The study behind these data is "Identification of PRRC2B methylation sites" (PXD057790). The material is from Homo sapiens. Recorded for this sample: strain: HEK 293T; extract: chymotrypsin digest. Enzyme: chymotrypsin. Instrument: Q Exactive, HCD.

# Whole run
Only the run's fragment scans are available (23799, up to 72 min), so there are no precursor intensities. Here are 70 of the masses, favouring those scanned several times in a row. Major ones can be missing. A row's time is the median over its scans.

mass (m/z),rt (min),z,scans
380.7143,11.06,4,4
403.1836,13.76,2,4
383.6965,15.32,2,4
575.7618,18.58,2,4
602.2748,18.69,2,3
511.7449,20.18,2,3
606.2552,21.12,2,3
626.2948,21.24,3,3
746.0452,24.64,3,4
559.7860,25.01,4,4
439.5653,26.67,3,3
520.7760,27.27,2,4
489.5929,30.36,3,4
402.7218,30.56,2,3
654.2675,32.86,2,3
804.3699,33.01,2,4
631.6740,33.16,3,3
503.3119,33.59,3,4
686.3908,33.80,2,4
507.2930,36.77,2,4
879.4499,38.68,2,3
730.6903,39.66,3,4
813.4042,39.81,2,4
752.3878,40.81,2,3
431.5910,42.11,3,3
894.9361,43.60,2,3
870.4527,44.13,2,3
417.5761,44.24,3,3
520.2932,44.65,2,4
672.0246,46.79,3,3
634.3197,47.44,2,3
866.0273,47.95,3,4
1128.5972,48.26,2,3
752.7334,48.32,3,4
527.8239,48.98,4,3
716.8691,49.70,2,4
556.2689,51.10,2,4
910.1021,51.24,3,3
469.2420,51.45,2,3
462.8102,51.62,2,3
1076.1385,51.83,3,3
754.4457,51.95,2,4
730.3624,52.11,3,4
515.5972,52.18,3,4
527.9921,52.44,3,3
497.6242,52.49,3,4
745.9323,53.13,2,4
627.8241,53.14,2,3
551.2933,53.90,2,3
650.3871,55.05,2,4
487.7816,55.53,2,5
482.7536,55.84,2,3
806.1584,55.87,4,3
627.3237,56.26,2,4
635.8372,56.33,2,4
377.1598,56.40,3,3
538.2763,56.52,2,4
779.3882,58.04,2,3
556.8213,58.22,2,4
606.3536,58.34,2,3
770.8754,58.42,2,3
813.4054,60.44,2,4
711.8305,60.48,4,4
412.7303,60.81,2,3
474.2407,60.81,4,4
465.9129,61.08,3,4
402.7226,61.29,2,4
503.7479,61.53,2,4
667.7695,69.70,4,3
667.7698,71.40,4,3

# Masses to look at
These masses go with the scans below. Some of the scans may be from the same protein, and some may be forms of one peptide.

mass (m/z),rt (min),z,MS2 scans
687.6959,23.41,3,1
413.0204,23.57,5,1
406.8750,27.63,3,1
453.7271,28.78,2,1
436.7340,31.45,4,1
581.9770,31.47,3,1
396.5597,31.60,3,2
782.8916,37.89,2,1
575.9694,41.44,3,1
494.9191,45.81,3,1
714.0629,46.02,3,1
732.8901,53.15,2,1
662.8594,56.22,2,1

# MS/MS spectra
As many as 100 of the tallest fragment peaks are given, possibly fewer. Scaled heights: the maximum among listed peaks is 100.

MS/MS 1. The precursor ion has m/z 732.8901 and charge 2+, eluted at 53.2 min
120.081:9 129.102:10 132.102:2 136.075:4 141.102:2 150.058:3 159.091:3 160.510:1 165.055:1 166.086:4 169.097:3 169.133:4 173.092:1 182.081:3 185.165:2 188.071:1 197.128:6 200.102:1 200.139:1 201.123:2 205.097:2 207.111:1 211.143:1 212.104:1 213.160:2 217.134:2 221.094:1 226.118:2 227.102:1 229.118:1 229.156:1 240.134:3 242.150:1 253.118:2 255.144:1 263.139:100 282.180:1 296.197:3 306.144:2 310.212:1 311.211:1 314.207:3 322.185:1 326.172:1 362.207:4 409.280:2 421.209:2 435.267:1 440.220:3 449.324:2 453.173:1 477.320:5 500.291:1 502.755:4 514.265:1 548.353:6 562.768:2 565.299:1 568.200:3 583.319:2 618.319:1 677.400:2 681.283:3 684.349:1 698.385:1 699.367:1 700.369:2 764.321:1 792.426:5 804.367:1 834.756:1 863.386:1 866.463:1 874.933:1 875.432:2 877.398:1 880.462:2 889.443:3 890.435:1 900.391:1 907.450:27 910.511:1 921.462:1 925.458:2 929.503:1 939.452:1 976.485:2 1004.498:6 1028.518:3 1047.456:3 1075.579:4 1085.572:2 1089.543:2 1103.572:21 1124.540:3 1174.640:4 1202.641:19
Ion assignments:
ion	m/z
y1 +F	166.086
y2 +P	263.139
y3 +V	362.207
b4	477.320
b5 +A	548.353
b6 +E	677.400
b7 +D	792.426
b8 +D	907.450
b9 +P	1004.498
b9(2+)	502.755
b10 +V	1103.572
b11 +V	1202.641
b8-H2O	889.443
a4	449.324
a10	1075.579
a11	1174.640
internal-PV-CO	169.133
internal-PV	197.128
internal-PVV	296.197
internal-LHA	322.185
internal-HAED	453.173
imm(F)	120.081
Shortlist:
  LILHAEDDPVVPF [near certain, 99%]

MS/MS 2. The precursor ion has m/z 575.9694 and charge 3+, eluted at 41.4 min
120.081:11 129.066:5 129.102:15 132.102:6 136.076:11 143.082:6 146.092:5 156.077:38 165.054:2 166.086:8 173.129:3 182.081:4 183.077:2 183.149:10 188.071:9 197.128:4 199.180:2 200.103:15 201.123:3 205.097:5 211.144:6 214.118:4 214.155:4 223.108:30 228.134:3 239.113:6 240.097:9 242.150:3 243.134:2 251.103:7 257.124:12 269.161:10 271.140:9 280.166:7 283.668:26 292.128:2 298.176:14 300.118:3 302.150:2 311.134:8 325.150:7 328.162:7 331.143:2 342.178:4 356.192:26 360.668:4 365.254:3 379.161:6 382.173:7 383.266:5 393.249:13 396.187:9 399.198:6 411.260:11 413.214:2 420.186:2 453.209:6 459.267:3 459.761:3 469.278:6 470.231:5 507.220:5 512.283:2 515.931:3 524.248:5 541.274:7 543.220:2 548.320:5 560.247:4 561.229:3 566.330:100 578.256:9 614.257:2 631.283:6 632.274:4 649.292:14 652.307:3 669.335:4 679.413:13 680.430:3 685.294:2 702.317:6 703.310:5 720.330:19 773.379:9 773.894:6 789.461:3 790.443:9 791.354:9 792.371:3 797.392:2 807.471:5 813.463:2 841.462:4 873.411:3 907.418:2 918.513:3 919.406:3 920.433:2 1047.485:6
Ion assignments: -
Shortlist: unidentified

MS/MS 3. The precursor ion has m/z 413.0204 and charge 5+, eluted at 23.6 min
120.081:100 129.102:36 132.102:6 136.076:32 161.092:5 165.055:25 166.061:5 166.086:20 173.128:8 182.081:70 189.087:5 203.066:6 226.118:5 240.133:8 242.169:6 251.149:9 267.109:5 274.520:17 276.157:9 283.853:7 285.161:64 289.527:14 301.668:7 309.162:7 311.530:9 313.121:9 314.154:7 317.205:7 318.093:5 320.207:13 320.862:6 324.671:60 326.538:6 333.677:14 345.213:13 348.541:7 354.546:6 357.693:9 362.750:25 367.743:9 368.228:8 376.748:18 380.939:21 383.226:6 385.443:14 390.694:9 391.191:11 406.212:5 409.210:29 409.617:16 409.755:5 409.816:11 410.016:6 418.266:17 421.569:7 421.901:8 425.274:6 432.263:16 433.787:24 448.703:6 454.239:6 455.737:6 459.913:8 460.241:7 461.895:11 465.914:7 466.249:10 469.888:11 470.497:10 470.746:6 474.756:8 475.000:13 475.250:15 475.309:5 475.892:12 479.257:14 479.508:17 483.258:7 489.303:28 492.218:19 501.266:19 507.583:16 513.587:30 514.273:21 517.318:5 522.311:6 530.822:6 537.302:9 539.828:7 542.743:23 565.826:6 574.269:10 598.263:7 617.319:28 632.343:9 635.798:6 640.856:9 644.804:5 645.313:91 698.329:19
Ion assignments:
ion	m/z
y1 +F	166.086
y3 +KD	409.210
y4 +K	537.302
y5(2+) +E	333.677
y6(2+) +D	391.191
y7(2+) +D	448.703
y8(2+) +S	492.218
y9(2+) +T	542.743
b5(2+)	320.207
b6(2+) +L	376.748
b7(2+) +P	425.274
b7(3+)	283.853
b8(2+) +Q	489.303
b8(3+)	326.538
b9(2+) +T	539.828
b11(2+) +SD	640.856
b12(3+) +D	465.914
y5-H2O(2+)	324.671
y10-NH3(2+)	598.263
b6-H2O(2+)	367.743
b9-H2O(2+)	530.822
b11-NH3(2+)	632.343
parent-NH3(5+)	409.617
internal-SDD	318.093
internal-DEKK	501.266
imm(F)	120.081
parent-NH3(5+) isotope	409.816
parent-NH3(5+) 2nd isotope	410.016
b12(3+) isotope	466.249
Shortlist:
  TRRPKLPQTSDDEKKDF [near certain, 99%]

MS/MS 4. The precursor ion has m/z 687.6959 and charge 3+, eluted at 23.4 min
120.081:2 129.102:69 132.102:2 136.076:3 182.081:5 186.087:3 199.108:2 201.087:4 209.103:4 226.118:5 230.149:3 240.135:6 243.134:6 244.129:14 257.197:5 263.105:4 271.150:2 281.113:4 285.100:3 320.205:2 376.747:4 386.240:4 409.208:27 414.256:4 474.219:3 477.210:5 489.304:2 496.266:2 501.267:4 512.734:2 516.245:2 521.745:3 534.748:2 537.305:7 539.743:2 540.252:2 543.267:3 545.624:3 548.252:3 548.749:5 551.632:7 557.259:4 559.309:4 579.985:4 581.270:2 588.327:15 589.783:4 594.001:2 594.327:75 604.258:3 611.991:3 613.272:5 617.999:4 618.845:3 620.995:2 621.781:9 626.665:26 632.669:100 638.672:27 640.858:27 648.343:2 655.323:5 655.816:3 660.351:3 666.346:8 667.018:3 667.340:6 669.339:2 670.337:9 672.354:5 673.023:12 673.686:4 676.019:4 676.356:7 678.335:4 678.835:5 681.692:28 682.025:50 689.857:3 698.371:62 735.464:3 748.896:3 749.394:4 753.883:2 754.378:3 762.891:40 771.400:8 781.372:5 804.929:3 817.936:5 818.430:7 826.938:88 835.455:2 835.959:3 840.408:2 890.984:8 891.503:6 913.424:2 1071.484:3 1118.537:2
The same neutral mass as scan 3, at another charge and at about the same time. Shared peaks include that scan's b5(2+), b6(2+), b8(2+), b11(2+), y3 and y4.
Ion assignments:
ion	m/z
y2 +DF	281.113
y3 +K	409.208
y4 +K	537.305
y5 +E	666.346
y6 +D	781.372
b3 +TRR	414.256
b5(2+) +PK	320.205
b6(2+) +L	376.747
b8(2+) +PQ	489.304
b11(2+) +TSD	640.858
b12(2+) +D	698.371
b13(2+) +E	762.891
b14(2+) +K	826.938
b15(2+) +K	890.984
y2-H2O	263.105
b6-NH3	735.464
b12-NH3(2+)	689.857
b13-H2O(2+)	753.883
b13-NH3(2+)	754.378
b14-H2O(2+)	817.936
b14-NH3(2+)	818.430
parent-H2O(3+)	681.692
parent-NH3(3+)	682.025
internal-PQ	226.118
internal-KD	244.129
internal-KK	257.197
internal-EKK	386.240
internal-DEKK	501.267
imm(F)	120.081
Shortlist:
  TRRPKLPQTSDDEKKDF [near certain, 99%]

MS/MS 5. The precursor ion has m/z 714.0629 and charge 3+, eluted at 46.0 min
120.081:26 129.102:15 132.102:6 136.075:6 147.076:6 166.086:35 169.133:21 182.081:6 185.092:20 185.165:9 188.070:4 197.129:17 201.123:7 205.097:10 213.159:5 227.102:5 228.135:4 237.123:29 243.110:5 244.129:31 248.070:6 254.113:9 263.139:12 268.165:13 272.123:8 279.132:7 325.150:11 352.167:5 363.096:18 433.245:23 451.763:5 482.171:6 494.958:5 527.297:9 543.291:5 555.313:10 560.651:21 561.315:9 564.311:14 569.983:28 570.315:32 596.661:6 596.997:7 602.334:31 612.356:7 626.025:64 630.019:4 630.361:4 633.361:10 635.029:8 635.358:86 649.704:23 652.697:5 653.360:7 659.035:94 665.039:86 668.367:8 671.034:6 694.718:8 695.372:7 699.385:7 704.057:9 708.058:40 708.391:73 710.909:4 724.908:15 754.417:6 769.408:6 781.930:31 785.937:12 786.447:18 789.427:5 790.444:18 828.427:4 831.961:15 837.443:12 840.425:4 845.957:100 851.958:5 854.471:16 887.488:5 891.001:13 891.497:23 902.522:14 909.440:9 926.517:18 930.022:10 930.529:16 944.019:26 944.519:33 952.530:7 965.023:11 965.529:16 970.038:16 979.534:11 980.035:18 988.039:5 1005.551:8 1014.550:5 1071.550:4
Ion assignments:
ion	m/z
y1 +F	166.086
y2 +A	237.123
y4 +PV	433.245
y15(2+)	785.937
y19(3+)	652.697
b2 +[+42.0106]-AA	185.092
b3 +S	272.123
b10	840.425
b12(2+) +LR	555.313
b13(2+) +R	633.361
b16(2+) +SIN	790.444
b17(2+) +Q	854.471
b19(2+) +PV	952.530
b20(2+) +A	988.039
y9-NH3	1014.550
y17-NH3(2+)	891.001
y18-NH3(2+)	926.517
y19-NH3(2+)	970.038
y20-NH3(2+)	1005.551
b3-H2O	254.113
b4-H2O	325.150
b14-NH3(2+)	668.367
b15-NH3(2+)	724.908
b16-NH3(2+)	781.930
b17-NH3(2+)	845.957
b19-NH3(2+)	944.019
b20-NH3(2+)	979.534
a3	244.129
parent-H2O(3+)	708.058
parent-NH3(3+)	708.391
internal-PVA	268.165
imm(F)	120.081
y17-NH3(2+) isotope	891.497
b19-NH3(2+) isotope	944.519
b20-NH3(2+) isotope	980.035
Shortlist:
  [+42.0106]-AASAARGAAALRRSINQPVAF [near certain, 99%]

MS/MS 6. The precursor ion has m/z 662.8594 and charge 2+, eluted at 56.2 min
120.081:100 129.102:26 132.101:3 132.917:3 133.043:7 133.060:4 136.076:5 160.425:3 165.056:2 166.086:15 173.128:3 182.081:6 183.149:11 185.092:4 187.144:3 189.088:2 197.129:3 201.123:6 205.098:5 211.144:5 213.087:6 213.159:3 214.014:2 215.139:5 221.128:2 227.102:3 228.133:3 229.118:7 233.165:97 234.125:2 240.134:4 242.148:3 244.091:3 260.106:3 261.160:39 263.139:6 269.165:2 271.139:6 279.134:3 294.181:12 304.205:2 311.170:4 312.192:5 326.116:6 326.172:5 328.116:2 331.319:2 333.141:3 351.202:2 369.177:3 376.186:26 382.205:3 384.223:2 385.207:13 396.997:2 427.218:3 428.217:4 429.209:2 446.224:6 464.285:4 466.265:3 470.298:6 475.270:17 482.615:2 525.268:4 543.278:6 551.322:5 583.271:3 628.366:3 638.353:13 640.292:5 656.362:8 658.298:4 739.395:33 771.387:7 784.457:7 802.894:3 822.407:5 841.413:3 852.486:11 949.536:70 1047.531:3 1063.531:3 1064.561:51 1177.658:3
Ion assignments:
ion	m/z
y1 +F	166.086
y2 +K	294.181
y4 +GI	464.285
y5 +S	551.322
y6 +S	638.353
y7 +T	739.395
y8 +I	852.486
y9 +P	949.536
y9(2+)	475.270
y10 +D	1064.561
y11 +L	1177.658
b2 +FL	261.160
b3 +D	376.186
y6-NH3(2+)	311.170
y9-H2O(2+)	466.265
y10-NH3	1047.531
a2	233.165
internal-PI-CO	183.149
internal-DP-CO	185.092
internal-IT-CO	187.144
internal-TS	189.088
internal-IT-H2O	197.129
internal-LD-CO	201.123
internal-PI	211.144
internal-DP	213.087
internal-IT	215.139
internal-LD	229.118
internal-PIT	312.192
internal-LDP	326.172
internal-TSSG	333.141
internal-DPIT	427.218
internal-PITSSG	543.278
imm(F)	120.081
Shortlist:
  FLDPITSSGIKF [near certain, 99%]

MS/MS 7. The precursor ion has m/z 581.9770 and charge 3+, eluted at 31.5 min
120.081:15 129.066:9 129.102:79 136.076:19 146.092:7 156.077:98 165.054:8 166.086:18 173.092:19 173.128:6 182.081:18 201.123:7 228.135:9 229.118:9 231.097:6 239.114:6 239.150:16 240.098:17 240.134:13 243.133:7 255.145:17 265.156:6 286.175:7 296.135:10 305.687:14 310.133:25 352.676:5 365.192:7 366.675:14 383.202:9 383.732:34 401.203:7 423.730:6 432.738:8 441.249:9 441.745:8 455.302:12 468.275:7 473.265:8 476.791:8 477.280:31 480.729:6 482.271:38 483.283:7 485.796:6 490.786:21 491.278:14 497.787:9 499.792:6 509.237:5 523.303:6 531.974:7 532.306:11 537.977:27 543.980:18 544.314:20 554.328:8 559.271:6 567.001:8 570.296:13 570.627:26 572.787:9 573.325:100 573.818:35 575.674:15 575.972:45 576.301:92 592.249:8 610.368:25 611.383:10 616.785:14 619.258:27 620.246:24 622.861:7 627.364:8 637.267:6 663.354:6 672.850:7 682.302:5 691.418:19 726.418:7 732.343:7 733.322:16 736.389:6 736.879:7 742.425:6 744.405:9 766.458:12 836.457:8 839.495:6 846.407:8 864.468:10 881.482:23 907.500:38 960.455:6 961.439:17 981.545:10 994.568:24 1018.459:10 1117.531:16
Ion assignments:
ion	m/z
y1 +H	156.077
y2 +V	255.145
y3 +Q	383.202
y4 +V	482.271
y5 +K	610.368
y5(2+)	305.687
y7 +GV	766.458
y7(2+)	383.732
y8 +D	881.482
y8(2+)	441.249
y9 +I	994.568
y9(2+)	497.787
y10(2+) +I	554.328
y11(2+) +H	622.861
y13(2+) +EN	744.405
b5	637.267
y3-H2O	365.192
y8-NH3	864.468
y8-NH3(2+)	432.738
b2-H2O	239.114
b2-NH3	240.098
b5-H2O	619.258
b5-NH3	620.246
b5-H2O(2+)	310.133
b6-H2O	732.343
b6-NH3	733.322
b6-H2O(2+)	366.675
b7-NH3	846.407
b8-H2O	960.455
b8-NH3	961.439
b8-H2O(2+)	480.729
b9-NH3	1018.459
b9-H2O(2+)	509.237
b10-NH3	1117.531
b10-NH3(2+)	559.271
b12-NH3(2+)	672.850
b13-H2O(2+)	736.389
b13-NH3(2+)	736.879
parent-H2O(3+)	575.972
parent-NH3(3+)	576.301
internal-ID-CO	201.123
internal-VQ	228.135
internal-ID	229.118
Shortlist:
  QQENHIIDGVKVQVH [near certain, 99%]

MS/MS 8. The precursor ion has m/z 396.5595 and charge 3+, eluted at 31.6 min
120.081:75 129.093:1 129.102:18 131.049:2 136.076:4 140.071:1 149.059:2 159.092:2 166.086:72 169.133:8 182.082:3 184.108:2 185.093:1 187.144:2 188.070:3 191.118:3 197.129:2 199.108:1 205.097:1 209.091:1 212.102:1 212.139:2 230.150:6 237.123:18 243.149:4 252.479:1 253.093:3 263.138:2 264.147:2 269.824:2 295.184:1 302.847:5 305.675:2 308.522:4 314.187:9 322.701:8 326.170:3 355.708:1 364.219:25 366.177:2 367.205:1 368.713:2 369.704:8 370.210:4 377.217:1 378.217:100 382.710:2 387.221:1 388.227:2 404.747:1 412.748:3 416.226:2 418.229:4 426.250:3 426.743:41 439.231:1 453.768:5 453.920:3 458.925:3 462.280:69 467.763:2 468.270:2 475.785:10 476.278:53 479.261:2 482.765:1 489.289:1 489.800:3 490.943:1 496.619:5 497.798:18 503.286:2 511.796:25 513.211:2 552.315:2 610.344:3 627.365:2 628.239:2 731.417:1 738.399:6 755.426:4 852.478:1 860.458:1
Against scan 5, the neutral mass is about 952.51 Da lighter. The peaks in common include that scan's y1 and y2. Moved by the same mass, divided by the ion's charge: scan 5's b16(2+) to 314.187 (b5(2+) here), b17(2+) to 378.217 (b6(2+) here), b19(2+) to 476.278 (b8(2+) here), b20(2+) to 511.796 (b9(2+) here).
Ion assignments:
ion	m/z
y1 +F	166.086
y2 +A	237.123
b5	627.365
b5(2+)	314.187
b6 +Q	755.426
b6(2+)	378.217
b7 +P	852.478
b7(2+)	426.743
b8(2+) +V	476.278
b9(2+) +A	511.796
b5-NH3	610.344
b5-NH3(2+)	305.675
b6-NH3	738.399
b6-NH3(2+)	369.704
b7-NH3(2+)	418.229
b8-NH3(2+)	467.763
b9-NH3(2+)	503.286
internal-PV-CO	169.133
internal-PV	197.129
internal-NQPV	439.231
imm(F)	120.081
Shortlist:
  RRSINQPVAF [near certain, 99%]

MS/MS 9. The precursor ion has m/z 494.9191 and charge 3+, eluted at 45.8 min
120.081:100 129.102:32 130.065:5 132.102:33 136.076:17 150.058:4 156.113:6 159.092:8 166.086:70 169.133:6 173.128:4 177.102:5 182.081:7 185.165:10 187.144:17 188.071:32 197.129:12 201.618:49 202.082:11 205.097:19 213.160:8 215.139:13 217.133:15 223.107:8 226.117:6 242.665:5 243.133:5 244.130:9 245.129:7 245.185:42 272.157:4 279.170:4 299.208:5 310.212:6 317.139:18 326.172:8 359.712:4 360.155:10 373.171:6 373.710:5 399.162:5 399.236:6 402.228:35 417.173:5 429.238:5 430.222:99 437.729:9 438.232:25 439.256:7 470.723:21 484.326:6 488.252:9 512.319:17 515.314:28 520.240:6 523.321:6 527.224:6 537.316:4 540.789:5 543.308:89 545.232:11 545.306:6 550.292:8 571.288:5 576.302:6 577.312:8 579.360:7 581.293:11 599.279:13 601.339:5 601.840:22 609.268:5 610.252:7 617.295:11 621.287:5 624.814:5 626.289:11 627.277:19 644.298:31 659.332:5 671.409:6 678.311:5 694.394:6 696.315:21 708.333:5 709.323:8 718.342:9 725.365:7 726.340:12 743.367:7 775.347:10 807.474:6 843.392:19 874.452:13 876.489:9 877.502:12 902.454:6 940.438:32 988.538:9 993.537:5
Ion assignments:
ion	m/z
y1 +F	166.086
y2 +G	223.107
y5 +KET	581.293
y6 +D	696.315
y7 +F	843.392
y8 +P	940.438
y8(2+)	470.723
b2 +RC[+57.0215]	317.139
b3 +I	430.222
b4 +L	543.308
b4(2+)	272.157
b7 +PFD	902.454
b11(2+)	659.332
y2-H2O	205.097
y6-H2O	678.311
b9-H2O(2+)	571.288
a3	402.228
a4	515.314
internal-PFD	360.155
internal-DKE	373.171
internal-PFDK	488.252
internal-FDKE	520.240
internal-PFDKE	617.295
internal-PFDKET	718.342
imm(F)	120.081
Shortlist:
  RC[+57.0215]ILPFDKETGF [near certain, 99%]

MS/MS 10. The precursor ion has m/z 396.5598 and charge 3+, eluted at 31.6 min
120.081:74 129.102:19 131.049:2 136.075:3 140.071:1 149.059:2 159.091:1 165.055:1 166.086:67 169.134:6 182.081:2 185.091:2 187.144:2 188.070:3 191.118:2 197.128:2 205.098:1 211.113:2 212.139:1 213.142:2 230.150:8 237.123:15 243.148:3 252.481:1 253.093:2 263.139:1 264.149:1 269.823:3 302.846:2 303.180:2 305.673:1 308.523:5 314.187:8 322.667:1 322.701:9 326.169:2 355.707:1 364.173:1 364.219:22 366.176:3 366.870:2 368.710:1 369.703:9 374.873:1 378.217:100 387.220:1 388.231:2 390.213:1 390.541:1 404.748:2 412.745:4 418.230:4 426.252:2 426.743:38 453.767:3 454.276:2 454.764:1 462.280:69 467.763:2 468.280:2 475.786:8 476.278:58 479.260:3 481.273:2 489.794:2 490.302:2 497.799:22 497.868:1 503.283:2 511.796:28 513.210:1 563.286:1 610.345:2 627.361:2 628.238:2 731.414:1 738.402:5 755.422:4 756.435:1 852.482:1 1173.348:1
The same precursor as scan 8 and at about the same time. The peaks in common include that scan's b6, b6(2+), b7, b7(2+), b8(2+), b9(2+), y1 and y2.
Ion assignments:
ion	m/z
y1 +F	166.086
y2 +A	237.123
b5(2+)	314.187
b6 +Q	755.422
b6(2+)	378.217
b7 +P	852.482
b7(2+)	426.743
b8(2+) +V	476.278
b9(2+) +A	511.796
b5-NH3	610.345
b5-NH3(2+)	305.673
b6-NH3	738.402
b6-NH3(2+)	369.703
b7-NH3(2+)	418.230
b8-NH3(2+)	467.763
b9-NH3(2+)	503.283
internal-PV-CO	169.134
internal-PV	197.128
imm(F)	120.081
Shortlist:
  RRSINQPVAF [near certain, 99%]

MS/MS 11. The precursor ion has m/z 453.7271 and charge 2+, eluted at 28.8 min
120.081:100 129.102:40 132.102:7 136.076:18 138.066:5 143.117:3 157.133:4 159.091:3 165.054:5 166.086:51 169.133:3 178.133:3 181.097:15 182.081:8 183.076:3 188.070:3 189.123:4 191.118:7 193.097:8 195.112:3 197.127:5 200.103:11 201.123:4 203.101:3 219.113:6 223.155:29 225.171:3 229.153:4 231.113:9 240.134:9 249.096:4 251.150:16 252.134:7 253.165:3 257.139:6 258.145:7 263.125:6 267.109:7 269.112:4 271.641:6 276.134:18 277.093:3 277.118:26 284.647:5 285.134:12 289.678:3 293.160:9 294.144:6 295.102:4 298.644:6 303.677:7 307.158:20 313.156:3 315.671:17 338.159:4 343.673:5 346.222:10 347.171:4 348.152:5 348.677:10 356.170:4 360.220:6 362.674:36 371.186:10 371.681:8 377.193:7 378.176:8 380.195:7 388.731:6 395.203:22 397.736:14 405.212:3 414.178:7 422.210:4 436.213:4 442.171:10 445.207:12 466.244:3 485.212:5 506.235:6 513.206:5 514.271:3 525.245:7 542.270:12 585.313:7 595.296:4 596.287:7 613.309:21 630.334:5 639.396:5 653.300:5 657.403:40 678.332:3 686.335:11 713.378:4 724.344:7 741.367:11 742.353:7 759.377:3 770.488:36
Ion assignments:
ion	m/z
y1 +F	166.086
y2 +Q	294.144
b2 +KE	258.145
b3 +H	395.203
b4 +F	542.270
b4(2+)	271.641
b5 +A	613.309
b5(2+)	307.158
b6 +Q	741.367
b6(2+)	371.186
y2-H2O	276.134
y2-NH3	277.118
y3-H2O	347.171
y3-NH3	348.152
b2-H2O	240.134
b3-H2O	377.193
b3-NH3	378.176
b4-NH3	525.245
b4-NH3(2+)	263.125
b5-H2O	595.296
b5-NH3	596.287
b5-NH3(2+)	298.644
b6-NH3	724.344
b6-NH3(2+)	362.674
a5	585.313
internal-FA-CO	191.118
internal-AQ	200.103
internal-FA	219.113
internal-EH-H2O	249.096
internal-HF-CO	257.139
internal-EH	267.109
internal-HF	285.134
internal-HFA	356.170
internal-EHF	414.178
internal-EHFA	485.212
imm(F)	120.081
Shortlist:
  KEHFAQF [near certain, 99%]

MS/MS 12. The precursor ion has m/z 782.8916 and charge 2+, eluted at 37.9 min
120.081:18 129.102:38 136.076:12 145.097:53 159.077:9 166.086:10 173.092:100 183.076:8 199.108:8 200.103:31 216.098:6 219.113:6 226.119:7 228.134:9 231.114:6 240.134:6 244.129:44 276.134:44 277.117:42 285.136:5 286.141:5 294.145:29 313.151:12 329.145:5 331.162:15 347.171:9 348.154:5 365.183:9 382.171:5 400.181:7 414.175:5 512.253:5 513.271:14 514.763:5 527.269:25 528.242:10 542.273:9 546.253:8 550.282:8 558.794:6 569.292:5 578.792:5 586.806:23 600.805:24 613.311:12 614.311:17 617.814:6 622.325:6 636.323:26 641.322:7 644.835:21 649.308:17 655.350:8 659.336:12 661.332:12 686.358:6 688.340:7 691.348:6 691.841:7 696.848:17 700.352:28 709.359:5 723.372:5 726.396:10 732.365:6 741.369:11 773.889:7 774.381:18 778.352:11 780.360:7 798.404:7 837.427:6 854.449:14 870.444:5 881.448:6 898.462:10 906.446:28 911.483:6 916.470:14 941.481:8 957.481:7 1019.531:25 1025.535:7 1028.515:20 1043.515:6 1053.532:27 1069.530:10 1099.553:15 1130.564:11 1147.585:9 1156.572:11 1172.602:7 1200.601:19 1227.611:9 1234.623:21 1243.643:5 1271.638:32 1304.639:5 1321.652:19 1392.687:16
Compared with scan 11, this peptide measures about 658.33 Da heavier. Shared peaks include that scan's y1 and y2. Shifted by that mass, divided by the ion's charge: that scan's b2 to 916.470 (b9 here), b3 to 1053.532 (b10 here), b4 to 1200.601 (b11 here), b4(2+) to 600.805 (b11(2+) here), b5 to 1271.638 (b12 here).
Ion assignments:
ion	m/z
y1 +F	166.086
y2 +Q	294.145
y3 +A	365.183
y4 +F	512.253
y5 +H	649.308
y6 +E	778.352
y7 +K	906.446
y8 +L	1019.531
y9 +Q	1147.585
y10 +S	1234.623
y10(2+)	617.814
y11 +S	1321.652
y11(2+)	661.332
y12 +A	1392.687
y12(2+)	696.848
y13(2+) +A	732.365
b2 +TA	173.092
b3 +A	244.129
b4 +S	331.162
b6 +SQ	546.253
b7 +L	659.336
b9 +KE	916.470
b10 +H	1053.532
b10(2+)	527.269
b11 +F	1200.601
b11(2+)	600.805
b12 +A	1271.638
b12(2+)	636.323
b13(2+) +Q	700.352
y2-H2O	276.134
y2-NH3	277.117
y3-H2O	347.171
y3-NH3	348.154
y9-NH3	1130.564
y12-NH3(2+)	688.340
b3-H2O	226.119
b4-H2O	313.151
b5-H2O	400.181
b6-H2O	528.242
b7-H2O	641.322
b9-H2O	898.462
b13-H2O(2+)	691.348
b13-NH3(2+)	691.841
a2	145.097
a10	1025.535
a11	1172.602
a12	1243.643
parent-H2O(2+)	773.889
parent-NH3(2+)	774.381
internal-AS	159.077
internal-AQ	200.103
internal-SQ	216.098
internal-FA	219.113
internal-HF	285.136
internal-EHF	414.175
internal-KEHF	542.273
imm(F)	120.081
Shortlist:
  TAASSQLKEHFAQF [near certain, 99%]

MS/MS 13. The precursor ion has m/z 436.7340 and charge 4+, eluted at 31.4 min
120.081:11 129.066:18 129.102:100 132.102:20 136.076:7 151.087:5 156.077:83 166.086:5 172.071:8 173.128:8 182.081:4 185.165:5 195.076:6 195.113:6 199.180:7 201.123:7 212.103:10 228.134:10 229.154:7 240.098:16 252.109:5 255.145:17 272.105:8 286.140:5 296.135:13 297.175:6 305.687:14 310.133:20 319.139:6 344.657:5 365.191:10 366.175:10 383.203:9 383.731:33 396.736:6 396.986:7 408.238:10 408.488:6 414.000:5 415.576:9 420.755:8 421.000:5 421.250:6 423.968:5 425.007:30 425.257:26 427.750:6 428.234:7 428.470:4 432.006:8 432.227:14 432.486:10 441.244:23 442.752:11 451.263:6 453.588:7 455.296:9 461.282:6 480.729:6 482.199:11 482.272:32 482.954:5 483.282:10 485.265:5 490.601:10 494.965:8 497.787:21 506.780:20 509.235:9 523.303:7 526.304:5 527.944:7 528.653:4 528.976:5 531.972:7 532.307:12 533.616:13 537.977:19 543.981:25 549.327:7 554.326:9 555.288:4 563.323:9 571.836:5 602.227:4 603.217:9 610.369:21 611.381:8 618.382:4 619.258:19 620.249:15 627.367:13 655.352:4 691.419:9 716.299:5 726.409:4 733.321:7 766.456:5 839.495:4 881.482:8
The same neutral mass as scan 7, in a different charge state and at about the same time. Shared peaks include that scan's y5, y5(2+), y7, y7(2+), y8, y8(2+), y9(2+) and y10(2+).
Ion assignments:
ion	m/z
y1 +H	156.077
y2 +V	255.145
y3 +Q	383.203
y4 +V	482.272
y5 +K	610.369
y5(2+)	305.687
y7 +GV	766.456
y7(2+)	383.731
y8 +D	881.482
y8(2+)	441.244
y9(2+) +I	497.787
y10(2+) +I	554.326
y11(3+) +H	415.576
y12(3+) +N	453.588
b5(2+)	319.139
y3-H2O	365.191
y3-NH3	366.175
y5-NH3(2+)	297.175
b2-NH3	240.098
b4-H2O	482.199
b5-H2O	619.258
b5-H2O(2+)	310.133
b6-NH3	733.321
b8-H2O(2+)	480.729
internal-IDG	286.140
internal-VKVQ	455.296
Shortlist:
  QQENHIIDGVKVQVH [near certain, 99%]

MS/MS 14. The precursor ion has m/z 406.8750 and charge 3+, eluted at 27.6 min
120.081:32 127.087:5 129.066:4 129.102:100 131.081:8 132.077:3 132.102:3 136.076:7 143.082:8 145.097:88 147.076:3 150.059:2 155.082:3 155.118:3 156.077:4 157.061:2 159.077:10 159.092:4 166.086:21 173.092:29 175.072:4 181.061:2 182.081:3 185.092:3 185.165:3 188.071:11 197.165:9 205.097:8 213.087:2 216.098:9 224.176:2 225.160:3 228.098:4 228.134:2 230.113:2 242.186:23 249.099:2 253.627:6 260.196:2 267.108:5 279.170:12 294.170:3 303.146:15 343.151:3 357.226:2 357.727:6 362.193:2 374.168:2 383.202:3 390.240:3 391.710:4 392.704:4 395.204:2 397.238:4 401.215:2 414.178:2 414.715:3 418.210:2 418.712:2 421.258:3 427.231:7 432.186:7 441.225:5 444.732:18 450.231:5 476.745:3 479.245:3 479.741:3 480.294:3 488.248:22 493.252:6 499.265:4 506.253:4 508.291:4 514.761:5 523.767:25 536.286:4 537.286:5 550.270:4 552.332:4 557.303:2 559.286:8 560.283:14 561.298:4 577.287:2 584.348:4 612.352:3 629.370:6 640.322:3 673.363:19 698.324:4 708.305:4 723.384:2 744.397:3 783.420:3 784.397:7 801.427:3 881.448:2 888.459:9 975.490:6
Relative to scan 12, this peptide measures about 346.17 Da lighter. Shared peaks include that scan's b2 and y1. Shifted by that mass: that scan's y5 to 303.146 (y2 here), y6 to 432.186 (y3 here), y7 to 560.283 (y4 here), y8 to 673.363 (y5 here), y9 to 801.427 (y6 here).
Ion assignments:
ion	m/z
y1 +F	166.086
y2 +H	303.146
y3 +E	432.186
y4 +K	560.283
y5 +L	673.363
y6 +Q	801.427
y6(2+)	401.215
y7 +S	888.459
y7(2+)	444.732
y8 +S	975.490
y8(2+)	488.248
y9(2+) +A	523.767
y10(2+) +A	559.286
b2 +TA	173.092
y3-H2O	414.178
y6-H2O	783.420
y6-NH3	784.397
y6-NH3(2+)	392.704
y8-H2O(2+)	479.245
y9-H2O(2+)	514.761
b2-H2O	155.082
b9-NH3(2+)	450.231
a2	145.097
internal-AS-CO	131.081
internal-AA	143.082
internal-SS-CO	147.076
internal-SS-H2O	157.061
internal-AS	159.077
internal-SS	175.072
internal-SQ	216.098
internal-AAS	230.113
internal-LK	242.186
internal-EH-H2O	249.099
internal-EH	267.108
internal-ASSQ	374.168
internal-KEH	395.204
internal-LKEH	508.291
imm(F)	120.081
Shortlist:
  TAASSQLKEHF [near certain, 99%]

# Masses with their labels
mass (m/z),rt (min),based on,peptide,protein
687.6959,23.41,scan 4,TRRPKLPQTSDDEKKDF,SLIRP
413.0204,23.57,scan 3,TRRPKLPQTSDDEKKDF,SLIRP
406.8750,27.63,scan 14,TAASSQLKEHF,SLIRP
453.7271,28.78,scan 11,KEHFAQF,SLIRP
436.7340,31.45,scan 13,QQENHIIDGVKVQVH,SLIRP
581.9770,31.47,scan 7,QQENHIIDGVKVQVH,SLIRP
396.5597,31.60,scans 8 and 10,RRSINQPVAF,SLIRP
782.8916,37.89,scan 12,TAASSQLKEHFAQF,SLIRP
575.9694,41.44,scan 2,unknown,-
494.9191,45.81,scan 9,RC[+57.0215]ILPFDKETGF,SLIRP
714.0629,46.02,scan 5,[+42.0106]-AASAARGAAALRRSINQPVAF,SLIRP
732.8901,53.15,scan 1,LILHAEDDPVVPF,ABHD12
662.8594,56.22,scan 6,FLDPITSSGIKF,ABHD12

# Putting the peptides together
- Scans 1 and 6: 2 peptides of Lysophosphatidylserine lipase ABHD12 (ABHD12, Q8N2K0). These scans cover residues 301-312 and 326-338 of its 398 residues.
- Scans 3, 4, 5, 7, 8, 9, 10, 11, 12, 13 and 14: 8 peptides of SRA stem-loop-interacting RNA-binding protein, mitochondrial (SLIRP, Q9GZT3). These scans cover residues 2-22, 29-42, 47-58 and 78-109 of its 109 residues.